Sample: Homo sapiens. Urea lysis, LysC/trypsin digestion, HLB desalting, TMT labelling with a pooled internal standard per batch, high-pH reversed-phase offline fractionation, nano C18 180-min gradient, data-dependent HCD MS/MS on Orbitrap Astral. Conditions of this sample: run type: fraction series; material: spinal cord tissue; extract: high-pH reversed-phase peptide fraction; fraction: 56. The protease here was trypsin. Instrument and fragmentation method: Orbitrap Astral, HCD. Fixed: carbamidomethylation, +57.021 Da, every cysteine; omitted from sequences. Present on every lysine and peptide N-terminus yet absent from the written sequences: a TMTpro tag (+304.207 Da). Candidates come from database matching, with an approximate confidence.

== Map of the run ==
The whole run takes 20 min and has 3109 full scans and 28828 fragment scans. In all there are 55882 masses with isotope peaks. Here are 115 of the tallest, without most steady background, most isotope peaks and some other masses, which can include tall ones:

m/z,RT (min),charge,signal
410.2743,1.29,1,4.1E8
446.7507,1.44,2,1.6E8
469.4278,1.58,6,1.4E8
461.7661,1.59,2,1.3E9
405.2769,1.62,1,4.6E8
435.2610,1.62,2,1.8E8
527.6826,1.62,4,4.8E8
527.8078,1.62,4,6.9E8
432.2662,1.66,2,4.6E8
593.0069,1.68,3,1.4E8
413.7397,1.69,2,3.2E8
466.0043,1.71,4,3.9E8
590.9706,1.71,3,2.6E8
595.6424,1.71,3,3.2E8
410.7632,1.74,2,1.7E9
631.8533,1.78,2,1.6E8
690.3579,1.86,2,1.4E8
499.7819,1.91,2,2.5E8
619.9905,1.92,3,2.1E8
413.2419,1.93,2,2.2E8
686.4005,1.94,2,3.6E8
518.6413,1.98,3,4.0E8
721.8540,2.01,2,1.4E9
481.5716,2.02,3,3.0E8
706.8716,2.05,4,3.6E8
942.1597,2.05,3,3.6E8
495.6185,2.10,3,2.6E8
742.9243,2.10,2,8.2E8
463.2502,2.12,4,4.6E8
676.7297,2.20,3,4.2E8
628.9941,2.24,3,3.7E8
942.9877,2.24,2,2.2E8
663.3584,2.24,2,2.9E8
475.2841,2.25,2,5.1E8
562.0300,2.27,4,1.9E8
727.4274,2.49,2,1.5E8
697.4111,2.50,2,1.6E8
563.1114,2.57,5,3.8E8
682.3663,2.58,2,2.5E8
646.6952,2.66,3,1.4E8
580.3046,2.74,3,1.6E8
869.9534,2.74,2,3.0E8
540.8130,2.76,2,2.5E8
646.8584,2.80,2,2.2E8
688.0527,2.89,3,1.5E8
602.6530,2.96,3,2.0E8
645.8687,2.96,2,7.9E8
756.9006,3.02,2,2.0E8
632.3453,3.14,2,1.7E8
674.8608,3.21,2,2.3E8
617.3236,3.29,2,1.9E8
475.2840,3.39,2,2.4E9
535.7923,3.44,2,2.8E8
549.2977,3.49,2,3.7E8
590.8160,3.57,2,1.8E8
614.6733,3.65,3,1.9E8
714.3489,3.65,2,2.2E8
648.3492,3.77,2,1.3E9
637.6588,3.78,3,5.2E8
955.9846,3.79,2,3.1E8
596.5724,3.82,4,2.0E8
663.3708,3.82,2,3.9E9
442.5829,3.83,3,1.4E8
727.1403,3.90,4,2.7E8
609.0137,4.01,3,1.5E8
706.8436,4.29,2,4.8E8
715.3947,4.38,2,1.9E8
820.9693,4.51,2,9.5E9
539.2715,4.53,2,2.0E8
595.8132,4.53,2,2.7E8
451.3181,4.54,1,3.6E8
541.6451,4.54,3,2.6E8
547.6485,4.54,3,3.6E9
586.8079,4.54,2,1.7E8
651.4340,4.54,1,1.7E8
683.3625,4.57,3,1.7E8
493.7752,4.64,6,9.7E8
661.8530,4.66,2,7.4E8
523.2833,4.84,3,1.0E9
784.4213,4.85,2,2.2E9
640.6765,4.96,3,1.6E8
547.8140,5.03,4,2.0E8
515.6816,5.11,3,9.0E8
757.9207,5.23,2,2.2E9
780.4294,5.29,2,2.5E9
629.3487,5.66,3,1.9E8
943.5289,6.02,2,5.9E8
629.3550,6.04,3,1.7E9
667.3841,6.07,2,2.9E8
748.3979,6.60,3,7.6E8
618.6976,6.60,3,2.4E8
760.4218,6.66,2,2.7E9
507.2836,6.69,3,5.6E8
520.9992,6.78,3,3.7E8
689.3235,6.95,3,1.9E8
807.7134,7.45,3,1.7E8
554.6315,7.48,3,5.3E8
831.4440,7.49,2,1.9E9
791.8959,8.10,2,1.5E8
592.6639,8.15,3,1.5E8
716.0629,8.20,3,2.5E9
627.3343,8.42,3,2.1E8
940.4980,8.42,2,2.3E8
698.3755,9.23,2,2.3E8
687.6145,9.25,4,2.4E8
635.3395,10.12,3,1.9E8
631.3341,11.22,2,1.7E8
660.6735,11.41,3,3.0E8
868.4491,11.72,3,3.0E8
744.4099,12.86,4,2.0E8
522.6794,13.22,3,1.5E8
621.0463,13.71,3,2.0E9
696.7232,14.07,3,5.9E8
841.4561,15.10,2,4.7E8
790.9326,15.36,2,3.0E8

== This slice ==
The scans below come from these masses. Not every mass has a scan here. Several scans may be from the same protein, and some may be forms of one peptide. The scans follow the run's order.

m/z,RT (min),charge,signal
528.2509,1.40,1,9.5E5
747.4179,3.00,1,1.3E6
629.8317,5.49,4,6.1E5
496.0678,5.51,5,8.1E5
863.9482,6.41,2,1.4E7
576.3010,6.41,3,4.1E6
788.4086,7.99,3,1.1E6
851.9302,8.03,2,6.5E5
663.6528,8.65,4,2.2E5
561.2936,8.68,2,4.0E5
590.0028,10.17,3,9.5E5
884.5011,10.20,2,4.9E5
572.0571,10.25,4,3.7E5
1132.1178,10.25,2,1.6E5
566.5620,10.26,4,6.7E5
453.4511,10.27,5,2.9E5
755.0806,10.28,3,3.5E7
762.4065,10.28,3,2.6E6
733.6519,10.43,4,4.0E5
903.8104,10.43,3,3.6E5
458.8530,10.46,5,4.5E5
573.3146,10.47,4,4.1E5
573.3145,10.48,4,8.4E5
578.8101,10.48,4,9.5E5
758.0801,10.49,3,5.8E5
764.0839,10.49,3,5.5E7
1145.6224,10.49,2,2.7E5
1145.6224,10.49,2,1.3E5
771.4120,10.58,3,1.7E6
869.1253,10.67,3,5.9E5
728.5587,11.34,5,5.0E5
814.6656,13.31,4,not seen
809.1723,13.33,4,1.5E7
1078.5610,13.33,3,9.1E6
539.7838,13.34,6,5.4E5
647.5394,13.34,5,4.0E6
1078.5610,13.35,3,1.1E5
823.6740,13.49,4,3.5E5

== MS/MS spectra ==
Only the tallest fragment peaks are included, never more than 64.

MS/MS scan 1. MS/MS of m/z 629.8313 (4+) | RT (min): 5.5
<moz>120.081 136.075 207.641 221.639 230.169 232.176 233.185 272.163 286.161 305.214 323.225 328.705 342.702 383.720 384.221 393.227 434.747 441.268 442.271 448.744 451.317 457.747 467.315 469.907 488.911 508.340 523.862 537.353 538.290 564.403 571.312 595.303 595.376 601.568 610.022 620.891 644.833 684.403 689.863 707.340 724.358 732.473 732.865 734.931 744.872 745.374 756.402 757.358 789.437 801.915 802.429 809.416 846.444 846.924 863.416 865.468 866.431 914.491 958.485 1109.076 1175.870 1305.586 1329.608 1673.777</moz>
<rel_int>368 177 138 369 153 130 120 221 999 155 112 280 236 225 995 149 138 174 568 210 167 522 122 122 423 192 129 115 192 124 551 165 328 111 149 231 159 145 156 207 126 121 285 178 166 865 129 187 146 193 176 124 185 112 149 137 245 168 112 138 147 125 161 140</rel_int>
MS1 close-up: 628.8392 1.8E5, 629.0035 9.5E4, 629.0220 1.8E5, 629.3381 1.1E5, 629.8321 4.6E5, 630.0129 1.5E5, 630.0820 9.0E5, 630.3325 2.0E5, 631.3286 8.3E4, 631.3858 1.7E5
Proposed peptide: HELTEISNVDVETQSGK, carrying a sodium ion in place of a proton (+21.982 Da) at an undetermined site
Estimated confidence: good, 90%
Protein: Neuroblast differentiation-associated protein AHNAK (AHNAK, Q09666)
Peak identities: 286.161: b2 2+; 384.221: b4-H2O 2+; 745.374: y11 2+; 442.271: b1; 571.312: b2; 457.747: b5 2+; 221.639: b1 2+; 595.376: y3; 732.865: b10 2+; 866.431: y13 2+; 342.702: b3 2+; 448.744: b5-H2O 2+; 801.915: y12 2+; 508.340: y2; 914.491: b5; 451.317: y1; 595.303: y8 2+; 644.833: y9 2+; 305.214: whole tag; 393.227: b4 2+; 684.403: b3; 724.358: b10-NH3 2+; 846.924: b12 2+

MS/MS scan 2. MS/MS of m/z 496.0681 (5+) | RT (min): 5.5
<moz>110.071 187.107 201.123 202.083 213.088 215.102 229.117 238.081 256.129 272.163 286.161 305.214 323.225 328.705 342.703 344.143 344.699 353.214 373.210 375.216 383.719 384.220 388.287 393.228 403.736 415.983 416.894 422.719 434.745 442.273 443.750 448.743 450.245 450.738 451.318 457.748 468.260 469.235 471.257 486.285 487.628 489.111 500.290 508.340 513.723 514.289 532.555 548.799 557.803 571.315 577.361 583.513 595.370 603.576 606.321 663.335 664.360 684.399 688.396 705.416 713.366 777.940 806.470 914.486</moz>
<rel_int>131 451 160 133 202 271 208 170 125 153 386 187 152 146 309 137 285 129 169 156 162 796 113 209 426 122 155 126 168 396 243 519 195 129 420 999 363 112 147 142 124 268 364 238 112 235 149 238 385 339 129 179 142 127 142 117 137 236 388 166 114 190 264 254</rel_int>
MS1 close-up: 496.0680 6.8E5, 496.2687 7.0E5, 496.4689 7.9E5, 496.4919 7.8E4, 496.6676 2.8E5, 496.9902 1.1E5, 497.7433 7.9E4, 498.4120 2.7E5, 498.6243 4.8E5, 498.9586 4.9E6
Relative to scan 1, this peptide measures about 39.99 Da lighter. Shared peaks include that scan's b2 2+, b3, b3 2+, b4 2+, b5, b5 2+, y1 and y2.
Proposed peptide: HELTEISNVDVETQS[-18.0106]GK
Estimated confidence: fair, 80%
Also possible: HELTEISNVDVET[-18.0106]QSGK, speculative, 5%
These differ only in where the modification sits.
Protein: Neuroblast differentiation-associated protein AHNAK (AHNAK, Q09666)
Peak identities, assuming the first: 457.748: b5 2+; 384.220: b4-H2O 2+; 448.743: b5-H2O 2+; 187.107: VD-CO internal; 403.736: y5 2+; 451.318: y1; 442.273: b1; 688.396: y4-NH3; 286.161: b2 2+; 557.803: b7 2+; 468.260: y6 2+; 571.315: b2; 342.703: b3 2+; 344.699: y4-NH3 2+; 215.102: VD internal; 806.470: y5; 914.486: b5; 548.799: b7-H2O 2+; 508.340: y2; 684.399: b3; 514.289: b6 2+; 393.228: b4 2+; 229.117: VE internal; 305.214: whole tag; 705.416: y4; 201.123: IS internal; 344.143: DVE internal; 664.360: b9 2+; 202.083: SN internal; 110.071: imm. H; 577.361: y3; 353.214: y4 2+; 713.366: b10-NH3 2+

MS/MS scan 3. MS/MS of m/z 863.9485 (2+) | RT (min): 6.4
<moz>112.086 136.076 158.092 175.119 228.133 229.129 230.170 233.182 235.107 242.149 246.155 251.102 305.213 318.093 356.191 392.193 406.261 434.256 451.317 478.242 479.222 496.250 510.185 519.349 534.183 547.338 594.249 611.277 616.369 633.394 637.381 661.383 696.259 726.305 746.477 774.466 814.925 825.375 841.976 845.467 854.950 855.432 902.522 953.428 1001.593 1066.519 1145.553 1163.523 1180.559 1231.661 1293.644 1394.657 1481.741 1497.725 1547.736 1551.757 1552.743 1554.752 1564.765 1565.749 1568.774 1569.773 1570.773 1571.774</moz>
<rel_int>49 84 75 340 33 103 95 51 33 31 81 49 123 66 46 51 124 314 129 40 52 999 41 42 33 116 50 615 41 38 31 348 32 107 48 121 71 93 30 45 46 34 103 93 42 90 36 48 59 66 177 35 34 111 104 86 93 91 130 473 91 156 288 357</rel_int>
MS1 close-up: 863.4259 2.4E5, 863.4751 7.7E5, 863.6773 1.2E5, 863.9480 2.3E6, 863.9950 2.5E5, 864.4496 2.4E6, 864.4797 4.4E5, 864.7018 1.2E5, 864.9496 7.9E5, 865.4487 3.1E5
Proposed peptide: ELNIQVDDSYAR
Estimated confidence: firm, 99%
Protein: 1-phosphatidylinositol 4,5-bisphosphate phosphodiesterase delta-1 (PLCD1, P51178)
Peak identities: 496.250: y4; 611.277: y5; 661.383: b3; 175.119: y1; 434.256: b1; 1293.644: y11; 406.261: a1; 305.213: whole tag; 774.466: b4; 547.338: b2; 726.305: y6; 902.522: b5; 229.129: y2-NH3; 953.428: y8; 825.375: y7; 1066.519: y9; 136.076: imm. Y; 246.155: y2; 158.092: y1-NH3; 318.093: DDS internal; 1180.559: y10; 479.222: y4-NH3; 392.193: y3-NH3; 594.249: y5-NH3; 251.102: SY internal; 112.086: imm. R-NH3; 1163.523: y10-NH3; 746.477: a4; 356.191: NIQ internal; 854.950: precursor-H2O 2+; 1001.593: b6; 519.349: a2; 478.242: y4-H2O; 633.394: a3; 855.432: precursor-NH3 2+; 1481.741: b10; 235.107: YA internal; 228.133: LN internal; 242.149: IQ internal

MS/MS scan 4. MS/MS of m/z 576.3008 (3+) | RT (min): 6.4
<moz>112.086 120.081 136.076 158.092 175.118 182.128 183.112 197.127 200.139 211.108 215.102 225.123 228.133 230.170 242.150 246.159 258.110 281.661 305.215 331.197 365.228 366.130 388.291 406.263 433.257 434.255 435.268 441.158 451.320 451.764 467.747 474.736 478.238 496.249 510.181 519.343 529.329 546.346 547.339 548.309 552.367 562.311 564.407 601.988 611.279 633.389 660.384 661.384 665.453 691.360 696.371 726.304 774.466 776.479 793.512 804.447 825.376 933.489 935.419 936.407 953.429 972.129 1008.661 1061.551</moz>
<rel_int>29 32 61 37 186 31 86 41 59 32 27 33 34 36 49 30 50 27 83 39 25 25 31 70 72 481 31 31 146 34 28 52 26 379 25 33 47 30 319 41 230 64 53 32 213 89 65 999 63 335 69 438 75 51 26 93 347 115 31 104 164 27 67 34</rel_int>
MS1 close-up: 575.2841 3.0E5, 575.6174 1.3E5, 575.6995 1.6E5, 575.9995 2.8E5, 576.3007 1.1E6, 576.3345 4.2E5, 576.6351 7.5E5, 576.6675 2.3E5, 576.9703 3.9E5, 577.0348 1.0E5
The same neutral mass as scan 3, at another charge and at about the same time. The peaks in common include that scan's b4, y1, y2, y4, y5, y6, y7 and y8.
Proposed peptide: ELNIQVDDSYAR
Estimated confidence: firm, 99%
Protein: 1-phosphatidylinositol 4,5-bisphosphate phosphodiesterase delta-1 (PLCD1, P51178)
Peak identities: 661.384: b3; 434.255: b1; 726.304: y6; 496.249: y4; 825.376: y7; 547.339: b2; 611.279: y5; 175.118: y1; 953.429: y8; 936.407: y8-NH3; 633.389: a3; 305.215: whole tag; 774.466: b4; 406.263: a1; 136.076: imm. Y; 200.139: LN-CO internal; 242.150: IQ internal; 529.329: b2-H2O; 158.092: y1-NH3; 228.133: LN internal; 519.343: a2; 935.419: y8-H2O; 246.159: y2; 112.086: imm. R-NH3; 215.102: VD internal; 478.238: y4-H2O; 366.130: DSY internal

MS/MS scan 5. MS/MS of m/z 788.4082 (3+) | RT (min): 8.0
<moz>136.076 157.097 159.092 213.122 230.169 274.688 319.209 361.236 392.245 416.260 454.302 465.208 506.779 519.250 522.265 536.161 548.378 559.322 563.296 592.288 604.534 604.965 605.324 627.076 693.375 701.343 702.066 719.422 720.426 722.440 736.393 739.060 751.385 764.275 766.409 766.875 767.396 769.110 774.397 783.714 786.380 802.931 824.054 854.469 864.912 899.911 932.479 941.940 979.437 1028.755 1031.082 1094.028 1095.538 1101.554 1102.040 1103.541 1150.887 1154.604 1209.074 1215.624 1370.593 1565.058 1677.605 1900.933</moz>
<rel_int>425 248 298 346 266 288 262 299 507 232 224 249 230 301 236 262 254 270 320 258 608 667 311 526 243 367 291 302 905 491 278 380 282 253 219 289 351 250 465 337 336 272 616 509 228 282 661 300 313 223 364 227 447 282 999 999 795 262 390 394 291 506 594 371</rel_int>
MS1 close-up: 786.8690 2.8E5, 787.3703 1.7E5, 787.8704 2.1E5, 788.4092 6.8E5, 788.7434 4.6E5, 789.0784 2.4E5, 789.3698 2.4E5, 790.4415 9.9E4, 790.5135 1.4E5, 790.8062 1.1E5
Proposed peptide: no reliable match

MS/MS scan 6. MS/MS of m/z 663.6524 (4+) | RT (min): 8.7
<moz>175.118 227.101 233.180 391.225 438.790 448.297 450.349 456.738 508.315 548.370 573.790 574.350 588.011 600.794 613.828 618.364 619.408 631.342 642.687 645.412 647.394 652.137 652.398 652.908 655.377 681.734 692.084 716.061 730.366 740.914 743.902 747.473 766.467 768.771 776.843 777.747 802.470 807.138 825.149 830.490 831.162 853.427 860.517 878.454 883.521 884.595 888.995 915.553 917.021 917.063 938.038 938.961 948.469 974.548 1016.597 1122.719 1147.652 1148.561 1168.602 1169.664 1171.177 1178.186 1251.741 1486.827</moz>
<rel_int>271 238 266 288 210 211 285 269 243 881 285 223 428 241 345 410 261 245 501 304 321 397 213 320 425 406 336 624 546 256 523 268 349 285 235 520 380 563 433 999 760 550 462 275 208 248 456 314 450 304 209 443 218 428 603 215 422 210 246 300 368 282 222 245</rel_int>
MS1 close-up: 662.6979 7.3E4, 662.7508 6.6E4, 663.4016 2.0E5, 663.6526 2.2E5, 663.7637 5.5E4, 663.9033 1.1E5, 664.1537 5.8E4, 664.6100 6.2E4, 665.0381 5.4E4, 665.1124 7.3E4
Proposed peptide: FKMPEMNIKAPK via the M+1 peak
Estimated confidence: fair, 70%
Protein: Neuroblast differentiation-associated protein AHNAK (AHNAK, Q09666), if the peptide is right
Peak identities: 548.370: y2; 1016.597: b9 2+; 743.902: b7 2+; 619.408: y3; 508.315: b3 2+

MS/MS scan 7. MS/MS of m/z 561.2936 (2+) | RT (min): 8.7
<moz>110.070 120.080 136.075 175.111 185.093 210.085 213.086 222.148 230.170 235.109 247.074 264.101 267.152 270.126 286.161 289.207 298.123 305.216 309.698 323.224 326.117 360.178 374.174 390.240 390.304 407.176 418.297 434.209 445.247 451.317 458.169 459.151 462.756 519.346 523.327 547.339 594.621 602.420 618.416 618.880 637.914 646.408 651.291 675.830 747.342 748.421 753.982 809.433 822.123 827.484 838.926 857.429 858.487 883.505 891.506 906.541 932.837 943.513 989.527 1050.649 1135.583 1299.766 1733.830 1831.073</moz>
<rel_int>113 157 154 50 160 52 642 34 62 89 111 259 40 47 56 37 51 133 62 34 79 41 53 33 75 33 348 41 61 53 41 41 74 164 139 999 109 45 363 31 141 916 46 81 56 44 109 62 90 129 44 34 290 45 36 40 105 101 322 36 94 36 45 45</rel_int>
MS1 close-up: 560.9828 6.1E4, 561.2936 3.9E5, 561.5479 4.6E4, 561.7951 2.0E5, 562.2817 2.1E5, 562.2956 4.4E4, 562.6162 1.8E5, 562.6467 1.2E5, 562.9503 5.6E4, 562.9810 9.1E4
Proposed peptide: LEVPDMN
Estimated confidence: good, 90%
Protein: Neuroblast differentiation-associated protein AHNAK (AHNAK, Q09666)
Peak identities: 547.339: b2; 646.408: b3; 213.086: PD internal; 618.416: a3; 418.297: b1; 989.527: b6; 858.487: b5; 264.101: y2; 519.346: a2; 185.093: PD-CO internal; 305.216: whole tag; 247.074: y2-NH3; 390.304: a1; 459.151: y4-NH3; 458.169: y4-H2O

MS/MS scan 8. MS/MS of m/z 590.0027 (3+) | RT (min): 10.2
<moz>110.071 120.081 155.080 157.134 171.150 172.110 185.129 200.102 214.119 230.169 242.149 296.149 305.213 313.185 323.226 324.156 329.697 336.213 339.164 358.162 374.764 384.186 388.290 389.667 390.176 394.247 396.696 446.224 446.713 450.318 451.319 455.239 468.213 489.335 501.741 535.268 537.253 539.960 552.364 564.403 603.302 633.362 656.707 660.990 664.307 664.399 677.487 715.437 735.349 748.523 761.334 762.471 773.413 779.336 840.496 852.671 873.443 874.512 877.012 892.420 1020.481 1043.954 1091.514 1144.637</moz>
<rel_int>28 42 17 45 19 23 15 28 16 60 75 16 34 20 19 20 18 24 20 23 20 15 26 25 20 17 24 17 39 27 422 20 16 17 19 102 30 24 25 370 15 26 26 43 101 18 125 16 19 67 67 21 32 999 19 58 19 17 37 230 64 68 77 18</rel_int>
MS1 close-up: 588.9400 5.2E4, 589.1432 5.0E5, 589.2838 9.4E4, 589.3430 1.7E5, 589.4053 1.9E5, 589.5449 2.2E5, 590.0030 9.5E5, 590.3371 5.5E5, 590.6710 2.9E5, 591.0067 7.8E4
Proposed peptide: DDEDLQALLK
Estimated confidence: firm, 99%
Protein: 1-phosphatidylinositol 4,5-bisphosphate phosphodiesterase delta-1 (PLCD1, P51178)
Peak identities: 779.336: b4; 451.319: y1; 564.403: y2; 892.420: b5; 677.487: y3; 535.268: b2; 664.307: b3; 1091.514: b7; 242.149: LQ internal; 748.523: y4; 1020.481: b6; 157.134: AL-CO internal; 305.213: whole tag; 200.102: QA internal; 358.162: EDL internal; 374.764: y4 2+; 313.185: LQA internal; 185.129: AL internal

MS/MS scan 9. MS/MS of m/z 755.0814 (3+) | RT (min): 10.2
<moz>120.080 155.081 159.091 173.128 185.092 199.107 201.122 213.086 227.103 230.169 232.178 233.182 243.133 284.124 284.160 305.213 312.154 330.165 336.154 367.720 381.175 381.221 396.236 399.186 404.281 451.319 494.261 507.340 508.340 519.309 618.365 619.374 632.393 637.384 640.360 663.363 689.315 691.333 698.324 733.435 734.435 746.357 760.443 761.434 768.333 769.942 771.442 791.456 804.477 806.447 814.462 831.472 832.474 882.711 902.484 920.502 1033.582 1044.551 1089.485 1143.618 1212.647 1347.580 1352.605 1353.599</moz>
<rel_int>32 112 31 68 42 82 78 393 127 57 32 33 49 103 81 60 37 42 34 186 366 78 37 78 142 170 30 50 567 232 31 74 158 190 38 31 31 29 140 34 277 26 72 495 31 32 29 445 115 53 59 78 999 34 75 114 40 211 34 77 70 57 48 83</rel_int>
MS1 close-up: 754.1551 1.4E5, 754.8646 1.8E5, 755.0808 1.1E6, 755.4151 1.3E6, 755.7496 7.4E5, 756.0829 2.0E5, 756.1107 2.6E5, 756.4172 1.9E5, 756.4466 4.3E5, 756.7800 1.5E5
Proposed peptide: VDIEAPDVSLEGPEGK
Estimated confidence: firm, 99%
Protein: Neuroblast differentiation-associated protein AHNAK (AHNAK, Q09666)
Peak identities: 832.474: b5; 508.340: y2; 761.434: b4; 791.456: y5; 213.086: PD internal; 734.435: y4; 519.309: b2; 1044.551: b7; 637.384: y3; 367.720: y4 2+; 451.319: y1; 632.393: b3; 404.281: b1; 227.103: PE internal; 804.477: a5; 920.502: y6; 155.081: GP internal; 284.124: APD internal; 199.107: PE-CO internal; 201.122: SL internal; 399.186: PDVS internal; 1143.618: b8; 902.484: y6-H2O; 619.374: y3-H2O; 1212.647: b9-H2O; 173.128: SL-CO internal; 305.213: whole tag; 814.462: b5-H2O; 243.133: IE internal; 330.165: SLE internal; 185.092: PD-CO internal; 1033.582: y7; 312.154: PDV internal; 396.236: y5 2+; 733.435: a4

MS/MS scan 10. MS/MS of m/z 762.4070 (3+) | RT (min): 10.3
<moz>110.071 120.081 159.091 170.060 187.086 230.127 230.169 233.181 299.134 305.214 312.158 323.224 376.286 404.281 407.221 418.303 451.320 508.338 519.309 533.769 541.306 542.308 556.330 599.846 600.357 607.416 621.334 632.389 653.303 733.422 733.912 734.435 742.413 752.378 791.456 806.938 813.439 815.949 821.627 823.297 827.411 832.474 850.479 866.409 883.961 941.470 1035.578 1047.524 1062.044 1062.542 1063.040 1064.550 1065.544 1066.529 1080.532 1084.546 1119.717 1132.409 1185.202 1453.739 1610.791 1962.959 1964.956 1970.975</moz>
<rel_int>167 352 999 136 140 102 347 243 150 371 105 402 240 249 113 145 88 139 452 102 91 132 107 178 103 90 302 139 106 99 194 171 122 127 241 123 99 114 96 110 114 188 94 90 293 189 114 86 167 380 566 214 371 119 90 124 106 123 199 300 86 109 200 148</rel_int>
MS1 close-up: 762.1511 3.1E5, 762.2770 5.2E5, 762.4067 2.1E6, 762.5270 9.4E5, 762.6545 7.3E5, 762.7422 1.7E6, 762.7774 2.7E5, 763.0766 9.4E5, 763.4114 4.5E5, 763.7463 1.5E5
Against scan 9, the neutral mass is about 21.98 Da heavier. Recurring here: that scan's b1, b2, b3, b5, y1, y2, y4 and y5. Shifted by that mass: that scan's b7 to 1066.529.
Proposed peptide: VDIEAPDVSLEGPEGK with a sodium ion in place of a proton (+21.982 Da) (unlocalised)
Estimated confidence: good, 90%
Protein: Neuroblast differentiation-associated protein AHNAK (AHNAK, Q09666)
Peak identities: 519.309: b2; 305.214: whole tag; 1453.739: y11; 883.961: y14 2+; 404.281: b1; 791.456: y5; 376.286: a1; 941.470: y15 2+; 832.474: b5; 734.435: y4; 508.338: y2; 632.389: b3; 1066.529: b7; 827.411: y13 2+; 451.320: y1

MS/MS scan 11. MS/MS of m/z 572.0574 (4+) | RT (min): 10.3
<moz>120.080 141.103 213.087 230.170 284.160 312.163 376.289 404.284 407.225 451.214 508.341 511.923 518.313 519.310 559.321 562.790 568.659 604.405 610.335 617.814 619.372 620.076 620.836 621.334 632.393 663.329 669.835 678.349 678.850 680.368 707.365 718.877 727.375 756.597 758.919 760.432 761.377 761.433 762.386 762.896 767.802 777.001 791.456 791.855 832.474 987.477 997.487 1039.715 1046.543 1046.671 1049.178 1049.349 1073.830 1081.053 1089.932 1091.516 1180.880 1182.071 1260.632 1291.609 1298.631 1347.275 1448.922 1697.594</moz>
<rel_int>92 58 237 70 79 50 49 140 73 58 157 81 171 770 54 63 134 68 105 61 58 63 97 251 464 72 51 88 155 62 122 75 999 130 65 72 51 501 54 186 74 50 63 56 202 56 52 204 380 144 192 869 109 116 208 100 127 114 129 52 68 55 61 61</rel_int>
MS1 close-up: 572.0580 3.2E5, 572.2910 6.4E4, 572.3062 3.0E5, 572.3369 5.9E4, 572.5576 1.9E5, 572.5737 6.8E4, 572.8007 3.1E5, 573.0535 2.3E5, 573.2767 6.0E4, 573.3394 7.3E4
Same neutral mass as scan 10, in a different charge state and at about the same time. Shared peaks include that scan's b1, b2, b3, b5, y2 and y5.
Proposed peptide: VDIEAPDVSLEGPEGK with a sodium ion in place of a proton (+21.982 Da); the site is not settled
Estimated confidence: good, 90%
Protein: Neuroblast differentiation-associated protein AHNAK (AHNAK, Q09666)
Peak identities: 727.375: y11 2+; 519.310: b2; 761.433: b4; 632.393: b3; 832.474: b5; 762.896: y12 2+; 508.341: y2; 678.850: y10 2+; 404.284: b1; 604.405: a3; 791.456: y5; 619.372: y3-H2O; 376.289: a1

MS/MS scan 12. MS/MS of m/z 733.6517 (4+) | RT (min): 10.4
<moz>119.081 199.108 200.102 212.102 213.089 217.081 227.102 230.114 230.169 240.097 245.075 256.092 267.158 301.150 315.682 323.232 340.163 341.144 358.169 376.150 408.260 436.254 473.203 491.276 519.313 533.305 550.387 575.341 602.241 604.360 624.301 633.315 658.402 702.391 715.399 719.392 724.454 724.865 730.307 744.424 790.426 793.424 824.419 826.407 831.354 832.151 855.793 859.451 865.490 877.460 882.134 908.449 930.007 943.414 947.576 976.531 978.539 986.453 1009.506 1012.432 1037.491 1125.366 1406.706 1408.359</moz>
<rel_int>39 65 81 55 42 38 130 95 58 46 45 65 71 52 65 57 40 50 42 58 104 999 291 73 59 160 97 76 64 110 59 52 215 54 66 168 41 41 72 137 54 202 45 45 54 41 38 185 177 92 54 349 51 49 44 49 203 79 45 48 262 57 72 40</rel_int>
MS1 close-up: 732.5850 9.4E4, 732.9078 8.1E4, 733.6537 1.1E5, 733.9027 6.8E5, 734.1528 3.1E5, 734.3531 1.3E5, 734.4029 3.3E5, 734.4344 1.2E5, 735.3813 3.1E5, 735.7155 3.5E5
Proposed peptide: GEIDASVPELEGDLRGPQVDVK
Estimated confidence: firm, 99%
Protein: Neuroblast differentiation-associated protein AHNAK (AHNAK, Q09666)
Peak identities: 658.402: y9 2+; 978.539: y15 2+; 859.451: b6-H2O; 865.490: y13 2+; 719.392: b4; 744.424: y11 2+; 604.360: b3; 550.387: y2; 877.460: b6; 491.276: b2; 790.426: b5; 930.007: y14 2+; 976.531: b7

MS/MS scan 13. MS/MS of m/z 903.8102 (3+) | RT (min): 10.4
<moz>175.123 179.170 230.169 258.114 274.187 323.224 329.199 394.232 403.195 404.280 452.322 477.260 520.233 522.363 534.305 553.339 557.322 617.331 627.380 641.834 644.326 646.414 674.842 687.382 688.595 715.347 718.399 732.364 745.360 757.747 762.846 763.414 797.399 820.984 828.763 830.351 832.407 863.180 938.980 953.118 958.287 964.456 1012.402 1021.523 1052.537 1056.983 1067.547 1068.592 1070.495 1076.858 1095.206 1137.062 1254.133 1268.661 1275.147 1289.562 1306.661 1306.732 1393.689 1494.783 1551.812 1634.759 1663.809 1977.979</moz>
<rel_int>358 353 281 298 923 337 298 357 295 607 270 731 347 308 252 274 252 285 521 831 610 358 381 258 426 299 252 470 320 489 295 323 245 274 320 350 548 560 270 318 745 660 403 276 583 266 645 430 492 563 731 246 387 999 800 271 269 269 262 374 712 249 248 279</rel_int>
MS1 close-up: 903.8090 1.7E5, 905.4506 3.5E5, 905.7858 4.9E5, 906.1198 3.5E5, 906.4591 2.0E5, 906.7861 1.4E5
Proposed peptide: unidentified

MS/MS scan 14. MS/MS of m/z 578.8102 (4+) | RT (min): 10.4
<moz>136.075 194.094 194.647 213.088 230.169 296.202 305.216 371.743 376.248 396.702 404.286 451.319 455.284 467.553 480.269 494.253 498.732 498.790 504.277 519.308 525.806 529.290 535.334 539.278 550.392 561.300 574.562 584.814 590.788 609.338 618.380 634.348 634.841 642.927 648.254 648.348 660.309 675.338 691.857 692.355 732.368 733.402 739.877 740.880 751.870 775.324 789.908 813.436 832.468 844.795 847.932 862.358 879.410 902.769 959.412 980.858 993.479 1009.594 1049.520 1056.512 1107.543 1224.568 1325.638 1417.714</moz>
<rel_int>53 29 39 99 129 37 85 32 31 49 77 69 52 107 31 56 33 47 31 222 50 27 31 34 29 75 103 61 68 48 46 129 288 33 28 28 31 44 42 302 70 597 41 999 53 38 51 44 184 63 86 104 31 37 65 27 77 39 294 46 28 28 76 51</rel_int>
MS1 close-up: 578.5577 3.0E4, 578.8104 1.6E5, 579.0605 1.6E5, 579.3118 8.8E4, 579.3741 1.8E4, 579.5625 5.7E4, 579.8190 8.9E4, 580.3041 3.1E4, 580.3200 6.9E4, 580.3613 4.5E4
Proposed peptide: VDVDVPDVNIEGPDAK, carrying a sodium ion in place of a proton (+21.982 Da) at an undetermined site
Estimated confidence: good, 90%
Protein: Neuroblast differentiation-associated protein AHNAK (AHNAK, Q09666)
Peak identities: 740.880: y11 2+; 733.402: b4; 692.355: y10 2+; 634.841: y9 2+; 519.308: b2; 832.468: b5; 213.088: PD internal; 847.932: y13 2+; 305.216: whole tag; 404.286: b1; 732.368: y11-NH3 2+; 451.319: y1; 618.380: b3; 539.278: PDVNI internal

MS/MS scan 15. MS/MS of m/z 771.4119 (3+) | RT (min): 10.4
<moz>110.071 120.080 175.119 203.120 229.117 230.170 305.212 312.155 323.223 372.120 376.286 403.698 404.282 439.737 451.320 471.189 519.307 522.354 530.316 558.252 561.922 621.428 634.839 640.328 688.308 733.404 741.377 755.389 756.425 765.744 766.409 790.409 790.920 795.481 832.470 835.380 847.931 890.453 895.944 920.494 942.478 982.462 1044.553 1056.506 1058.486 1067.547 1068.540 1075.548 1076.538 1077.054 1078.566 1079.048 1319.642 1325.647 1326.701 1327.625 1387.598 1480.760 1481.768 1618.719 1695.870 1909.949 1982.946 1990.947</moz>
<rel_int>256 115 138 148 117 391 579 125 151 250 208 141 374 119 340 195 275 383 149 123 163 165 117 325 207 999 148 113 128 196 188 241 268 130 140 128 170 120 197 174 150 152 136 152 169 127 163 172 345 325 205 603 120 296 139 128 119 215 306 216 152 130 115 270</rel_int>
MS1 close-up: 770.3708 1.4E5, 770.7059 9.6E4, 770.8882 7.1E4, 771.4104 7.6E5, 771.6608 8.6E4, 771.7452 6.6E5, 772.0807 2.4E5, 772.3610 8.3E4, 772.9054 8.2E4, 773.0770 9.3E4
Proposed peptide: not identified

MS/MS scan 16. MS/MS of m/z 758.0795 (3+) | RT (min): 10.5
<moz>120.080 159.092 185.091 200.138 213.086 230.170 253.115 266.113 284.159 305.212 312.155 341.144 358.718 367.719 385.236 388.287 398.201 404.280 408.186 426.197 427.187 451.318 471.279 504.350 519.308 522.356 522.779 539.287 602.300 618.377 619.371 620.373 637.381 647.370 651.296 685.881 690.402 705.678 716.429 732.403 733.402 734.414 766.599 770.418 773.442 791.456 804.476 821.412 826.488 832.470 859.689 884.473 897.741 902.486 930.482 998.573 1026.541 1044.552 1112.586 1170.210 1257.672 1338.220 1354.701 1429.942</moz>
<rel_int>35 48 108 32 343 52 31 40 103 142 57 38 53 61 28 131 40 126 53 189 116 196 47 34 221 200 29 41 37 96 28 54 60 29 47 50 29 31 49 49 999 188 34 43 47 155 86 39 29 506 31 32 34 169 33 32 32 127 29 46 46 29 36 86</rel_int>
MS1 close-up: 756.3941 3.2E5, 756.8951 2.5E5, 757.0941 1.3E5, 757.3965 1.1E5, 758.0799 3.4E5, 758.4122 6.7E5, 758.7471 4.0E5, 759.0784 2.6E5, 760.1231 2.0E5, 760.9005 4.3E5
Proposed peptide: unidentified

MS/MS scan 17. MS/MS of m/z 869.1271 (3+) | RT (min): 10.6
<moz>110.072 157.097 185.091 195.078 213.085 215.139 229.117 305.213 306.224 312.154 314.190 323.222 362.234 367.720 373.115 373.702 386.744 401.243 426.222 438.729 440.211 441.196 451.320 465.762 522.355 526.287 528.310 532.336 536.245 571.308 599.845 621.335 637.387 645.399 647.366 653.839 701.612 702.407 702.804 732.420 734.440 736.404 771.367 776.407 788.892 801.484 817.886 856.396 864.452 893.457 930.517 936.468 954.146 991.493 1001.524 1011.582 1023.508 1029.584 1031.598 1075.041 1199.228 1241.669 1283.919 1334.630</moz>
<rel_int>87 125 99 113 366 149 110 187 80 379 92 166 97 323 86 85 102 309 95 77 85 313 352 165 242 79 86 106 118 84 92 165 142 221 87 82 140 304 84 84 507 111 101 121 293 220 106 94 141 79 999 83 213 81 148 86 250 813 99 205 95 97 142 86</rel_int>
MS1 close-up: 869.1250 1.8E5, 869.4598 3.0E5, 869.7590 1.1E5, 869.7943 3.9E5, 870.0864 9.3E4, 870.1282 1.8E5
Proposed peptide: GPSVGVEVPDVELECPDAK
Estimated confidence: firm, 99%
Protein: Neuroblast differentiation-associated protein AHNAK (AHNAK, Q09666)
Peak identities: 930.517: b7; 1029.584: b8; 734.440: y4; 312.154: VPD internal; 213.085: PD internal; 451.320: y1; 367.720: y4 2+; 441.196: EVPD internal; 702.407: b5; 788.892: y11 2+; 1023.508: y6; 522.355: y2; 801.484: b6; 305.213: whole tag; 637.387: y3; 157.097: VG internal; 229.117: VE internal; 185.091: PS internal; 362.234: b1; 1241.669: b10; 373.115: CPD internal; 528.310: b3-H2O; 1011.582: b8-H2O; 438.729: y5-H2O 2+

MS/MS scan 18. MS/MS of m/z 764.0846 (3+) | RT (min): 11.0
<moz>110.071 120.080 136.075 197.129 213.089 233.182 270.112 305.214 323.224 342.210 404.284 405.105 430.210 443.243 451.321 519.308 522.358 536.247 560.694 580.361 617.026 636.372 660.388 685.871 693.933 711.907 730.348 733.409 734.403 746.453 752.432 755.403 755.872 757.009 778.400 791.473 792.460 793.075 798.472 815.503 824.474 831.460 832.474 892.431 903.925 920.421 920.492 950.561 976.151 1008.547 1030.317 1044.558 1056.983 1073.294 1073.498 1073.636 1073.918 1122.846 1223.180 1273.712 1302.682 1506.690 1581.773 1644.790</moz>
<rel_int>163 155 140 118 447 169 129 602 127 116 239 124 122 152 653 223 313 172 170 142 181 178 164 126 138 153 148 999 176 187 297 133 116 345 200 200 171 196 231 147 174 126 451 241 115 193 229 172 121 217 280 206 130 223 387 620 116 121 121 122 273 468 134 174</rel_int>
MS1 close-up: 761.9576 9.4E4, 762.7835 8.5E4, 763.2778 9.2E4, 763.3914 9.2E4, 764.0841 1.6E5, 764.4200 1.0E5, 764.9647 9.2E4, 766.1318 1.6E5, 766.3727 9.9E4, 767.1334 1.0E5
Relative to scan 14, this peptide measures about 21.98 Da lighter. Shared peaks include scan 14's b1, b2, b4, b5 and y1.
Proposed peptide: VDVDVPDVNIEGPDAK
Estimated confidence: firm, 99%
Protein: Neuroblast differentiation-associated protein AHNAK (AHNAK, Q09666)
Peak identities: 733.409: b4; 451.321: y1; 305.214: whole tag; 832.474: b5; 522.358: y2; 404.284: b1; 920.492: y6; 519.308: b2; 1044.558: b7

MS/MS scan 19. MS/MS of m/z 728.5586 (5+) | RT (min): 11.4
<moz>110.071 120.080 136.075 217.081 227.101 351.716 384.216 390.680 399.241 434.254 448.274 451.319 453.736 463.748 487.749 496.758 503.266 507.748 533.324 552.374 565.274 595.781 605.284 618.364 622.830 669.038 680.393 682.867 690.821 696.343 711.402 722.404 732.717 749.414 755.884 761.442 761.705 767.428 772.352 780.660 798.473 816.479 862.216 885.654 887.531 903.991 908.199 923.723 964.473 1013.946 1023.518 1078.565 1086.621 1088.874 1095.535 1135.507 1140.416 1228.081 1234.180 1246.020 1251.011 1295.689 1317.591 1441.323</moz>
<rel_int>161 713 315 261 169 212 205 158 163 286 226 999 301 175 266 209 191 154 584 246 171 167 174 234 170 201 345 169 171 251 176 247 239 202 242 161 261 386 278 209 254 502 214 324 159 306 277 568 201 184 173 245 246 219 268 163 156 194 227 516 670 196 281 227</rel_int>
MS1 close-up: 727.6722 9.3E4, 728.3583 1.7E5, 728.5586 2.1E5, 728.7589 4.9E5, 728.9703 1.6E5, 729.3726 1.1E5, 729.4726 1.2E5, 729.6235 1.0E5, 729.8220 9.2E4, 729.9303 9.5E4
Proposed peptide: EVFSSCSSEVVLSGDDEEYQ[+0.9840]RIYTTK via the M+1 peak
Estimated confidence: fair, 80%
Also possible: EVFSSCSSEVVLSGDDEEYQRIYTTK via the M+2 peak, speculative, 5%
The extra dalton could be deamidation or an isotope peak.
Protein: Neuroblast differentiation-associated protein AHNAK (AHNAK, Q09666)
Peak identities, assuming the first: 451.319: y1; 120.080: imm. F; 533.324: b2; 816.479: y4; 767.428: b4; 680.393: b3; 136.075: imm. Y; 434.254: b1; 1317.591: b9; 798.473: y4-H2O; 749.414: b4-H2O

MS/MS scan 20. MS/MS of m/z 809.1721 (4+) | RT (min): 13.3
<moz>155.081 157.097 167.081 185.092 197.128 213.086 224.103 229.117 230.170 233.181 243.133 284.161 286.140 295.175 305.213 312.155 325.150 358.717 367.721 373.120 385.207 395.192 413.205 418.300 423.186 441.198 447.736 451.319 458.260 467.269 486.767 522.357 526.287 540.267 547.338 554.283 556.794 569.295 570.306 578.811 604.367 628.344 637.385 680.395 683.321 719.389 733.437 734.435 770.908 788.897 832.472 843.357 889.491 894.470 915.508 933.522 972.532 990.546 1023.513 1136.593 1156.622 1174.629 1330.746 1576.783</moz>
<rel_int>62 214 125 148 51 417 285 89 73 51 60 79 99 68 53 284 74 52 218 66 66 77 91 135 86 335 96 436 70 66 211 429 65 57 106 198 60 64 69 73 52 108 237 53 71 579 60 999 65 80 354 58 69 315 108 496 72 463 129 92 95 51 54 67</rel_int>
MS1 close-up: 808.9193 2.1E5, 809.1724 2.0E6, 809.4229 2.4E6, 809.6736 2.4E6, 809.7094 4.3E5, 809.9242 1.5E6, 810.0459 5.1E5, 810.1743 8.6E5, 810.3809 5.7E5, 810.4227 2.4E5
Relative to scan 17, this peptide measures about 628.30 Da heavier. Recurring here: that scan's y1, y2, y3, y4, y4 2+, y6 and y11 2+. Moved by the same mass: scan 17's b1 to 990.546 (b7 here).
Proposed peptide: LEGDLTGPSVGVEVPDVELECPDAK
Estimated confidence: firm, 99%
Protein: Neuroblast differentiation-associated protein AHNAK (AHNAK, Q09666)
Peak identities: 734.435: y4; 719.389: b4; 933.522: b6; 990.546: b7; 451.319: y1; 522.357: y2; 213.086: PD internal; 832.472: b5; 441.198: EVPD internal; 894.470: y5; 312.155: VPD internal; 637.385: y3; 367.721: y4 2+; 157.097: VG internal; 554.283: PDVEL internal; 185.092: PS internal; 418.300: b1; 1023.513: y6; 167.081: PS-H2O internal; 915.508: b6-H2O; 547.338: b2; 286.140: GDL internal; 447.736: y5 2+; 1156.622: b9-H2O; 1136.593: y7; 229.117: DL internal; 788.897: y11 2+; 284.161: PSV internal; 972.532: b7-H2O; 683.321: PDVELE internal; 1576.783: y11; 373.120: CPD internal; 385.207: VGVE internal; 569.295: PSVGVE internal; 155.081: GP internal; 243.133: EL internal; 305.213: whole tag; 604.367: b3; 358.717: y4-H2O 2+; 197.128: VP internal; 1174.629: b9

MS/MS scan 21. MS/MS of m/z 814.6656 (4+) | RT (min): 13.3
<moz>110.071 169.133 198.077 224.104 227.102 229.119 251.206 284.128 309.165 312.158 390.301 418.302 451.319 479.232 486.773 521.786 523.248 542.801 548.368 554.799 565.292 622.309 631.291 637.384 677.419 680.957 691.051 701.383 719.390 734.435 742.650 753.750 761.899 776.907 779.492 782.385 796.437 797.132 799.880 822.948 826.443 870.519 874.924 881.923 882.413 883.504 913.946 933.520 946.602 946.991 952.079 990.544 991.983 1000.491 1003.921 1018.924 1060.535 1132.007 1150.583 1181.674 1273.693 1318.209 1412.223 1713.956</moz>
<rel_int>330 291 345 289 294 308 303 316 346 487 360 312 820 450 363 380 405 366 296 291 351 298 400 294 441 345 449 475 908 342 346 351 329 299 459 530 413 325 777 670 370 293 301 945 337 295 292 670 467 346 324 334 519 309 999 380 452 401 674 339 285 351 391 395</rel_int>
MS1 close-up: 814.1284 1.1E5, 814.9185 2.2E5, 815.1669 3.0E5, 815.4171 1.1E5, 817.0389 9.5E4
Proposed peptide: LEGDLTGPSVGVEVPDVELECPDAK, carrying a sodium ion in place of a proton (+21.982 Da) at an undetermined site
Estimated confidence: tentative, 40%
Protein: Neuroblast differentiation-associated protein AHNAK (AHNAK, Q09666), if the peptide is right
Peak identities: 719.390: b4; 451.319: y1; 799.880: y11 2+; 933.520: b6; 991.983: y15 2+; 701.383: b4-H2O; 523.248: y6 2+; 390.301: a1; 734.435: y4; 990.544: b7; 418.302: b1; 637.384: y3; 913.946: y13 2+; 1273.693: b10

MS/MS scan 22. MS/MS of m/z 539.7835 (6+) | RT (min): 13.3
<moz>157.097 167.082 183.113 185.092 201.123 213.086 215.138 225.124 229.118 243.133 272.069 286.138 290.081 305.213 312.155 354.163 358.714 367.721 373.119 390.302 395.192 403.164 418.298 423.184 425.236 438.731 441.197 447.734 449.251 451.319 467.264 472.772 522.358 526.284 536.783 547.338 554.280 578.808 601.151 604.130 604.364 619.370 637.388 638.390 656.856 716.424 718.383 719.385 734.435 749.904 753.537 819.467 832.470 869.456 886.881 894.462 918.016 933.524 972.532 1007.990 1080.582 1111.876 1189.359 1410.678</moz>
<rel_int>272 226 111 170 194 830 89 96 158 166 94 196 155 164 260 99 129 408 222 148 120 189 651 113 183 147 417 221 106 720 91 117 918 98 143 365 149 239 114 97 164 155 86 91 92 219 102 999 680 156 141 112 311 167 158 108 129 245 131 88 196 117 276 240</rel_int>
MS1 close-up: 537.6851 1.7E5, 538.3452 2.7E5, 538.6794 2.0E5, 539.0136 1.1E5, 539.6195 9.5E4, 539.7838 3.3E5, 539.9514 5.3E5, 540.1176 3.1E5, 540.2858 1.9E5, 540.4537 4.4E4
Same neutral mass as scan 20, at another charge and at about the same time. Shared peaks include scan 20's b6, y1, y2, y3, y4, y4 2+, y5 and y5 2+.
Proposed peptide: LEGDLTGPSVGVEVPDVELECPDAK
Estimated confidence: good, 90%
Protein: Neuroblast differentiation-associated protein AHNAK (AHNAK, Q09666)
Peak identities: 719.385: b4; 522.358: y2; 213.086: PD internal; 451.319: y1; 734.435: y4; 418.298: b1; 441.197: EVPD internal; 367.721: y4 2+; 547.338: b2; 832.470: b5; 157.097: VG internal; 312.155: VPD internal; 933.524: b6; 167.082: PS-H2O internal; 373.119: CPD internal; 447.734: y5 2+; 716.424: y4-H2O; 286.138: GDL internal; 201.123: DL-CO internal; 403.164: LEC internal; 425.236: VEVP internal; 185.092: PS internal; 243.133: EL internal; 604.364: b3; 305.213: whole tag; 229.118: DL internal; 619.370: y3-H2O; 290.081: EC internal; 554.280: PDVEL internal; 390.302: a1; 438.731: y5-H2O 2+; 536.783: precursor-H2O 6+; 972.532: b7-H2O; 358.714: y4-H2O 2+; 894.462: y5; 225.124: EL-H2O internal; 272.069: EC-H2O internal; 215.138: LT internal; 637.388: y3

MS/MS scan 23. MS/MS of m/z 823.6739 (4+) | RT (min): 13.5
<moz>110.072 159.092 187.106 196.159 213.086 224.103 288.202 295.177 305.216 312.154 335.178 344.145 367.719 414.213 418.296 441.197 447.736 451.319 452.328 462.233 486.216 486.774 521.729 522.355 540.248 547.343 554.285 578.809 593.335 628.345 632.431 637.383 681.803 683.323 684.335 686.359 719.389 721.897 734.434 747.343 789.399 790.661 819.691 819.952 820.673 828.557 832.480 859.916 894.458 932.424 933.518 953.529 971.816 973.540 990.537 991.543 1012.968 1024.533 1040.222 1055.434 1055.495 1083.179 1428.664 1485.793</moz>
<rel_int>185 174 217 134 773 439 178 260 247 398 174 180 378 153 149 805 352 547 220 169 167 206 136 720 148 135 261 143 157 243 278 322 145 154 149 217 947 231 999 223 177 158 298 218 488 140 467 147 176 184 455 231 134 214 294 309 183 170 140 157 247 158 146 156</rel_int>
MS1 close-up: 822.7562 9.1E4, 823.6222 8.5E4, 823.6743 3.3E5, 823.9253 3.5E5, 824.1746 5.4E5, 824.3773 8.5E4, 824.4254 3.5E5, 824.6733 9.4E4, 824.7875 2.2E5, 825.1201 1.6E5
Proposed peptide: LEGDLTGPSVDVEVPDVELECPDAK
Estimated confidence: good, 90%
Protein: Neuroblast differentiation-associated protein AHNAK (AHNAK, Q09666)
Peak identities: 734.434: y4; 719.389: b4; 441.197: EVPD internal; 522.355: y2; 451.319: y1; 832.480: b5; 933.518: b6; 312.154: VPD internal; 367.719: y4 2+; 447.736: y5 2+; 637.383: y3; 991.543: b7 M+1; 990.537: b7; 344.145: DVE internal; 894.458: y5; 683.323: PDVELE internal; 418.296: b1; 547.343: b2

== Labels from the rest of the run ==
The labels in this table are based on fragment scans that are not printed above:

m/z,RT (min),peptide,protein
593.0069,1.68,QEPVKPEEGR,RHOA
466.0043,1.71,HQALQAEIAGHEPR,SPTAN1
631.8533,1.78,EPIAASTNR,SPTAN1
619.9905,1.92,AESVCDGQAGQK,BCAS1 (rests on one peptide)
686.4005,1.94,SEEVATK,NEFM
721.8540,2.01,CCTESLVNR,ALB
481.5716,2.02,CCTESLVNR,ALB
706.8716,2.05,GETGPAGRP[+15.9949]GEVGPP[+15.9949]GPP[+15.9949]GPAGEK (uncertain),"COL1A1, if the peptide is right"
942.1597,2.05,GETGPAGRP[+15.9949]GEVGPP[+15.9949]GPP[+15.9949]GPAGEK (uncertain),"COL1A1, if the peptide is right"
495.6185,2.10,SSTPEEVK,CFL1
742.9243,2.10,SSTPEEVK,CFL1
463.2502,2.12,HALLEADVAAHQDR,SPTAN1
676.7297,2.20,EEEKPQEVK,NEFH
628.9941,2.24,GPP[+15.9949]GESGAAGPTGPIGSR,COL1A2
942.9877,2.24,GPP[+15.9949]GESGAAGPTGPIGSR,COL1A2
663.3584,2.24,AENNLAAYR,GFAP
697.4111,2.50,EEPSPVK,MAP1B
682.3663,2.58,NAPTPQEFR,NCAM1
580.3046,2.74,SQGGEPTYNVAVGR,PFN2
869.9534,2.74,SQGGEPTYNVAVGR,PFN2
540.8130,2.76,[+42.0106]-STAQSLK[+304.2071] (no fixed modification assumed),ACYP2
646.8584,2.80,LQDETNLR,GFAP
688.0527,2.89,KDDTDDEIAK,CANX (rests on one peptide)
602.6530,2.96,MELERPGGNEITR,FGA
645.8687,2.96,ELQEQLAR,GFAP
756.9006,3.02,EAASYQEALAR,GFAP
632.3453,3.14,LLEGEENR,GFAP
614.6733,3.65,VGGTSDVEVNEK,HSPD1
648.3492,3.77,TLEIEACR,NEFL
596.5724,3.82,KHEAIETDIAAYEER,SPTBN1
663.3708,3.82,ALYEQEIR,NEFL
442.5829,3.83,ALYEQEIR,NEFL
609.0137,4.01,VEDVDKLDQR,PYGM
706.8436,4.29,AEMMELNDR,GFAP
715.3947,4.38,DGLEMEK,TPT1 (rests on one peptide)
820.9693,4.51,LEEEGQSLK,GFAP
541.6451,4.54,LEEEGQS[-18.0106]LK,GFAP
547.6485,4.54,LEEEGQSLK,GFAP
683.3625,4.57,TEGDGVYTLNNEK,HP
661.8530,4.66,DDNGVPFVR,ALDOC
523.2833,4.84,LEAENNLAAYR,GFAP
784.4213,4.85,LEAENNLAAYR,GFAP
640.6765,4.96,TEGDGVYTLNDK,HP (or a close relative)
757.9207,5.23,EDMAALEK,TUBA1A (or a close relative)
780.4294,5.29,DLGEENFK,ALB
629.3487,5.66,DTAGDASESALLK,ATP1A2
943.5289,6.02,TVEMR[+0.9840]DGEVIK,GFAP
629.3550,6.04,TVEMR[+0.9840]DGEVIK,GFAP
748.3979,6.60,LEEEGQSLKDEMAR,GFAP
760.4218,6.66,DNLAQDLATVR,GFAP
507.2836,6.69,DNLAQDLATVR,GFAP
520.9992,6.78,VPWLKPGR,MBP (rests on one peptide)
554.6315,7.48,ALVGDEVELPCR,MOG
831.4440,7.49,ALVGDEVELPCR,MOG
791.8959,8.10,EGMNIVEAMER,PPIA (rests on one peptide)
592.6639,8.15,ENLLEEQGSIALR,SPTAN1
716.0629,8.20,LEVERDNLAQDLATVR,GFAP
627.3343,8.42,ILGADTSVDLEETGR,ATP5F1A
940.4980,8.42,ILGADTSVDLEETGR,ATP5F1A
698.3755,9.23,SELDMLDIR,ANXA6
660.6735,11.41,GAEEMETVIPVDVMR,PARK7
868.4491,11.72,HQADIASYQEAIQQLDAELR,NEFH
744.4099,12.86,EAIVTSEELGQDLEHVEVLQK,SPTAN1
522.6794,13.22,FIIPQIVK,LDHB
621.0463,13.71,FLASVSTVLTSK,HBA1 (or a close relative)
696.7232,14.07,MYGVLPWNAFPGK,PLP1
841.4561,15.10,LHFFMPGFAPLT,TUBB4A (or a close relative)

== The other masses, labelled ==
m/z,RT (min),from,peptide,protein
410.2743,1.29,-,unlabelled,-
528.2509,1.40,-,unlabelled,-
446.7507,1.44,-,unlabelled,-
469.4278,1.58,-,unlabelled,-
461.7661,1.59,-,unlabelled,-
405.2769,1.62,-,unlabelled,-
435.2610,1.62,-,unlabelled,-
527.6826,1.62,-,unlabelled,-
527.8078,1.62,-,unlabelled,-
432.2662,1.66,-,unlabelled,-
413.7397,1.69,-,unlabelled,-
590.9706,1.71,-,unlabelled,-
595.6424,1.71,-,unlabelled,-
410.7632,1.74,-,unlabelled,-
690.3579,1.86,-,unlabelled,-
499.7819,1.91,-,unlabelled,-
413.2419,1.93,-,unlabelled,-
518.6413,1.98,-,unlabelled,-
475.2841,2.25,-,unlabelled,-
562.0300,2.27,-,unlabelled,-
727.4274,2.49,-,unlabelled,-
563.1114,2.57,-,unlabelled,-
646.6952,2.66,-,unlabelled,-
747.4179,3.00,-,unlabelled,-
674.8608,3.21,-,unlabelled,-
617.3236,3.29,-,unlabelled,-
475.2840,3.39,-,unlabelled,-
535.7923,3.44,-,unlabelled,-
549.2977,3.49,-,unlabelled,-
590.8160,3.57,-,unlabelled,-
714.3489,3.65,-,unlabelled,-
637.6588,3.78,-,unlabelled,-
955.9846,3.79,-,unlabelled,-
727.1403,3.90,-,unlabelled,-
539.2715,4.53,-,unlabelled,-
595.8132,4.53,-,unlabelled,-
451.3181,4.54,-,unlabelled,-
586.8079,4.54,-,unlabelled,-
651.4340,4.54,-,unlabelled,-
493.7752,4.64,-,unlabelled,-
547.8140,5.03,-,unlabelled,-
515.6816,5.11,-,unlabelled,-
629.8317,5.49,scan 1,HELTEISNVDVETQSGK with a sodium ion in place of a proton (+21.982 Da) (unlocalised),AHNAK
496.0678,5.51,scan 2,HELTEISNVDVETQS[-18.0106]GK (site uncertain),AHNAK
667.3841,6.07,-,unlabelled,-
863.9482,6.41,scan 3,ELNIQVDDSYAR,PLCD1
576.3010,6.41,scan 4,ELNIQVDDSYAR,PLCD1
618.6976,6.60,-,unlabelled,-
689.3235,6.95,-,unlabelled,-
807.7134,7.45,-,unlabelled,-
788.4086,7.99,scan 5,unlabelled,-
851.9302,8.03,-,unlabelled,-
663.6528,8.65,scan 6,FKMPEMNIKAPK via the M+1 peak (uncertain),"AHNAK, if the peptide is right"
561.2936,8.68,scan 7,LEVPDMN,AHNAK
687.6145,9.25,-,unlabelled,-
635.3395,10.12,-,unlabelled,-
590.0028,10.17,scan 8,DDEDLQALLK,PLCD1
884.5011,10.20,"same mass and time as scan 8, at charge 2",DDEDLQALLK,PLCD1
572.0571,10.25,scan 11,"VDIEAPDVSLEGPEGK and a sodium ion in place of a proton (+21.982 Da), position not fixed by the fragments",AHNAK
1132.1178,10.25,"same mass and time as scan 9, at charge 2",VDIEAPDVSLEGPEGK,AHNAK
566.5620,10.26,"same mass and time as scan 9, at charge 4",VDIEAPDVSLEGPEGK,AHNAK
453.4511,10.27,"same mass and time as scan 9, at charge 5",VDIEAPDVSLEGPEGK,AHNAK
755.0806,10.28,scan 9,VDIEAPDVSLEGPEGK,AHNAK
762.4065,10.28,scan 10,VDIEAPDVSLEGPEGK + a sodium ion in place of a proton (+21.982 Da) (site open),AHNAK
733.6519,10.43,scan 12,GEIDASVPELEGDLRGPQVDVK,AHNAK
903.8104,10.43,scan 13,unlabelled,-
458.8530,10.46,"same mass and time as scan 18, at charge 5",VDVDVPDVNIEGPDAK,AHNAK
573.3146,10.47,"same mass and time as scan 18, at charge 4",VDVDVPDVNIEGPDAK,AHNAK
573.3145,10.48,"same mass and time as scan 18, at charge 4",VDVDVPDVNIEGPDAK,AHNAK
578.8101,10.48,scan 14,"VDVDVPDVNIEGPDAK, carrying a sodium ion in place of a proton (+21.982 Da) at an undetermined site",AHNAK
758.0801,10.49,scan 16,unlabelled,-
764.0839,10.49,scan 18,VDVDVPDVNIEGPDAK,AHNAK
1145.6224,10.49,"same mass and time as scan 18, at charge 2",VDVDVPDVNIEGPDAK,AHNAK
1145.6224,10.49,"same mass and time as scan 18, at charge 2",VDVDVPDVNIEGPDAK,AHNAK
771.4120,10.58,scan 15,unlabelled,-
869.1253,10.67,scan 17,GPSVGVEVPDVELECPDAK,AHNAK
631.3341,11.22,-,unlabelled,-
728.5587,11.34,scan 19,EVFSSCSSEVVLSGDDEEYQ[+0.9840]RIYTTK via the M+1 peak (uncertain),AHNAK
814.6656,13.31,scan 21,"LEGDLTGPSVGVEVPDVELECPDAK and a sodium ion in place of a proton (+21.982 Da), position not fixed by the fragments (only a guess)","AHNAK, if the peptide is right"
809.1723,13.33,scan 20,LEGDLTGPSVGVEVPDVELECPDAK,AHNAK
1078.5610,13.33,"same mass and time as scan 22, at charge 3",LEGDLTGPSVGVEVPDVELECPDAK,AHNAK
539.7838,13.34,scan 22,LEGDLTGPSVGVEVPDVELECPDAK,AHNAK
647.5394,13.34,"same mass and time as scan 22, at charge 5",LEGDLTGPSVGVEVPDVELECPDAK,AHNAK
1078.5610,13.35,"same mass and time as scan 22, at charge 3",LEGDLTGPSVGVEVPDVELECPDAK,AHNAK
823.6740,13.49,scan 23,LEGDLTGPSVDVEVPDVELECPDAK,AHNAK
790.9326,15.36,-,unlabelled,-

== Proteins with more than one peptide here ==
- Scans 1, 2, 7, 9, 10, 11, 12, 14, 17, 18, 19, 20, 22 and 23: 9 peptides of Neuroblast differentiation-associated protein AHNAK (AHNAK, Q09666). These scans cover residues 103-128, 187-203, 1162-1177, 1797-1818, 1880-1904, 2142-2166, 2482-2488 and 3186-3201 of its 5890 residues. Scans 6 and 21 may belong here too.
- Scans 3, 4 and 8: 2 peptides of 1-phosphatidylinositol 4,5-bisphosphate phosphodiesterase delta-1 (PLCD1, P51178). These scans cover residues 15-24 and 171-182 of its 756 residues.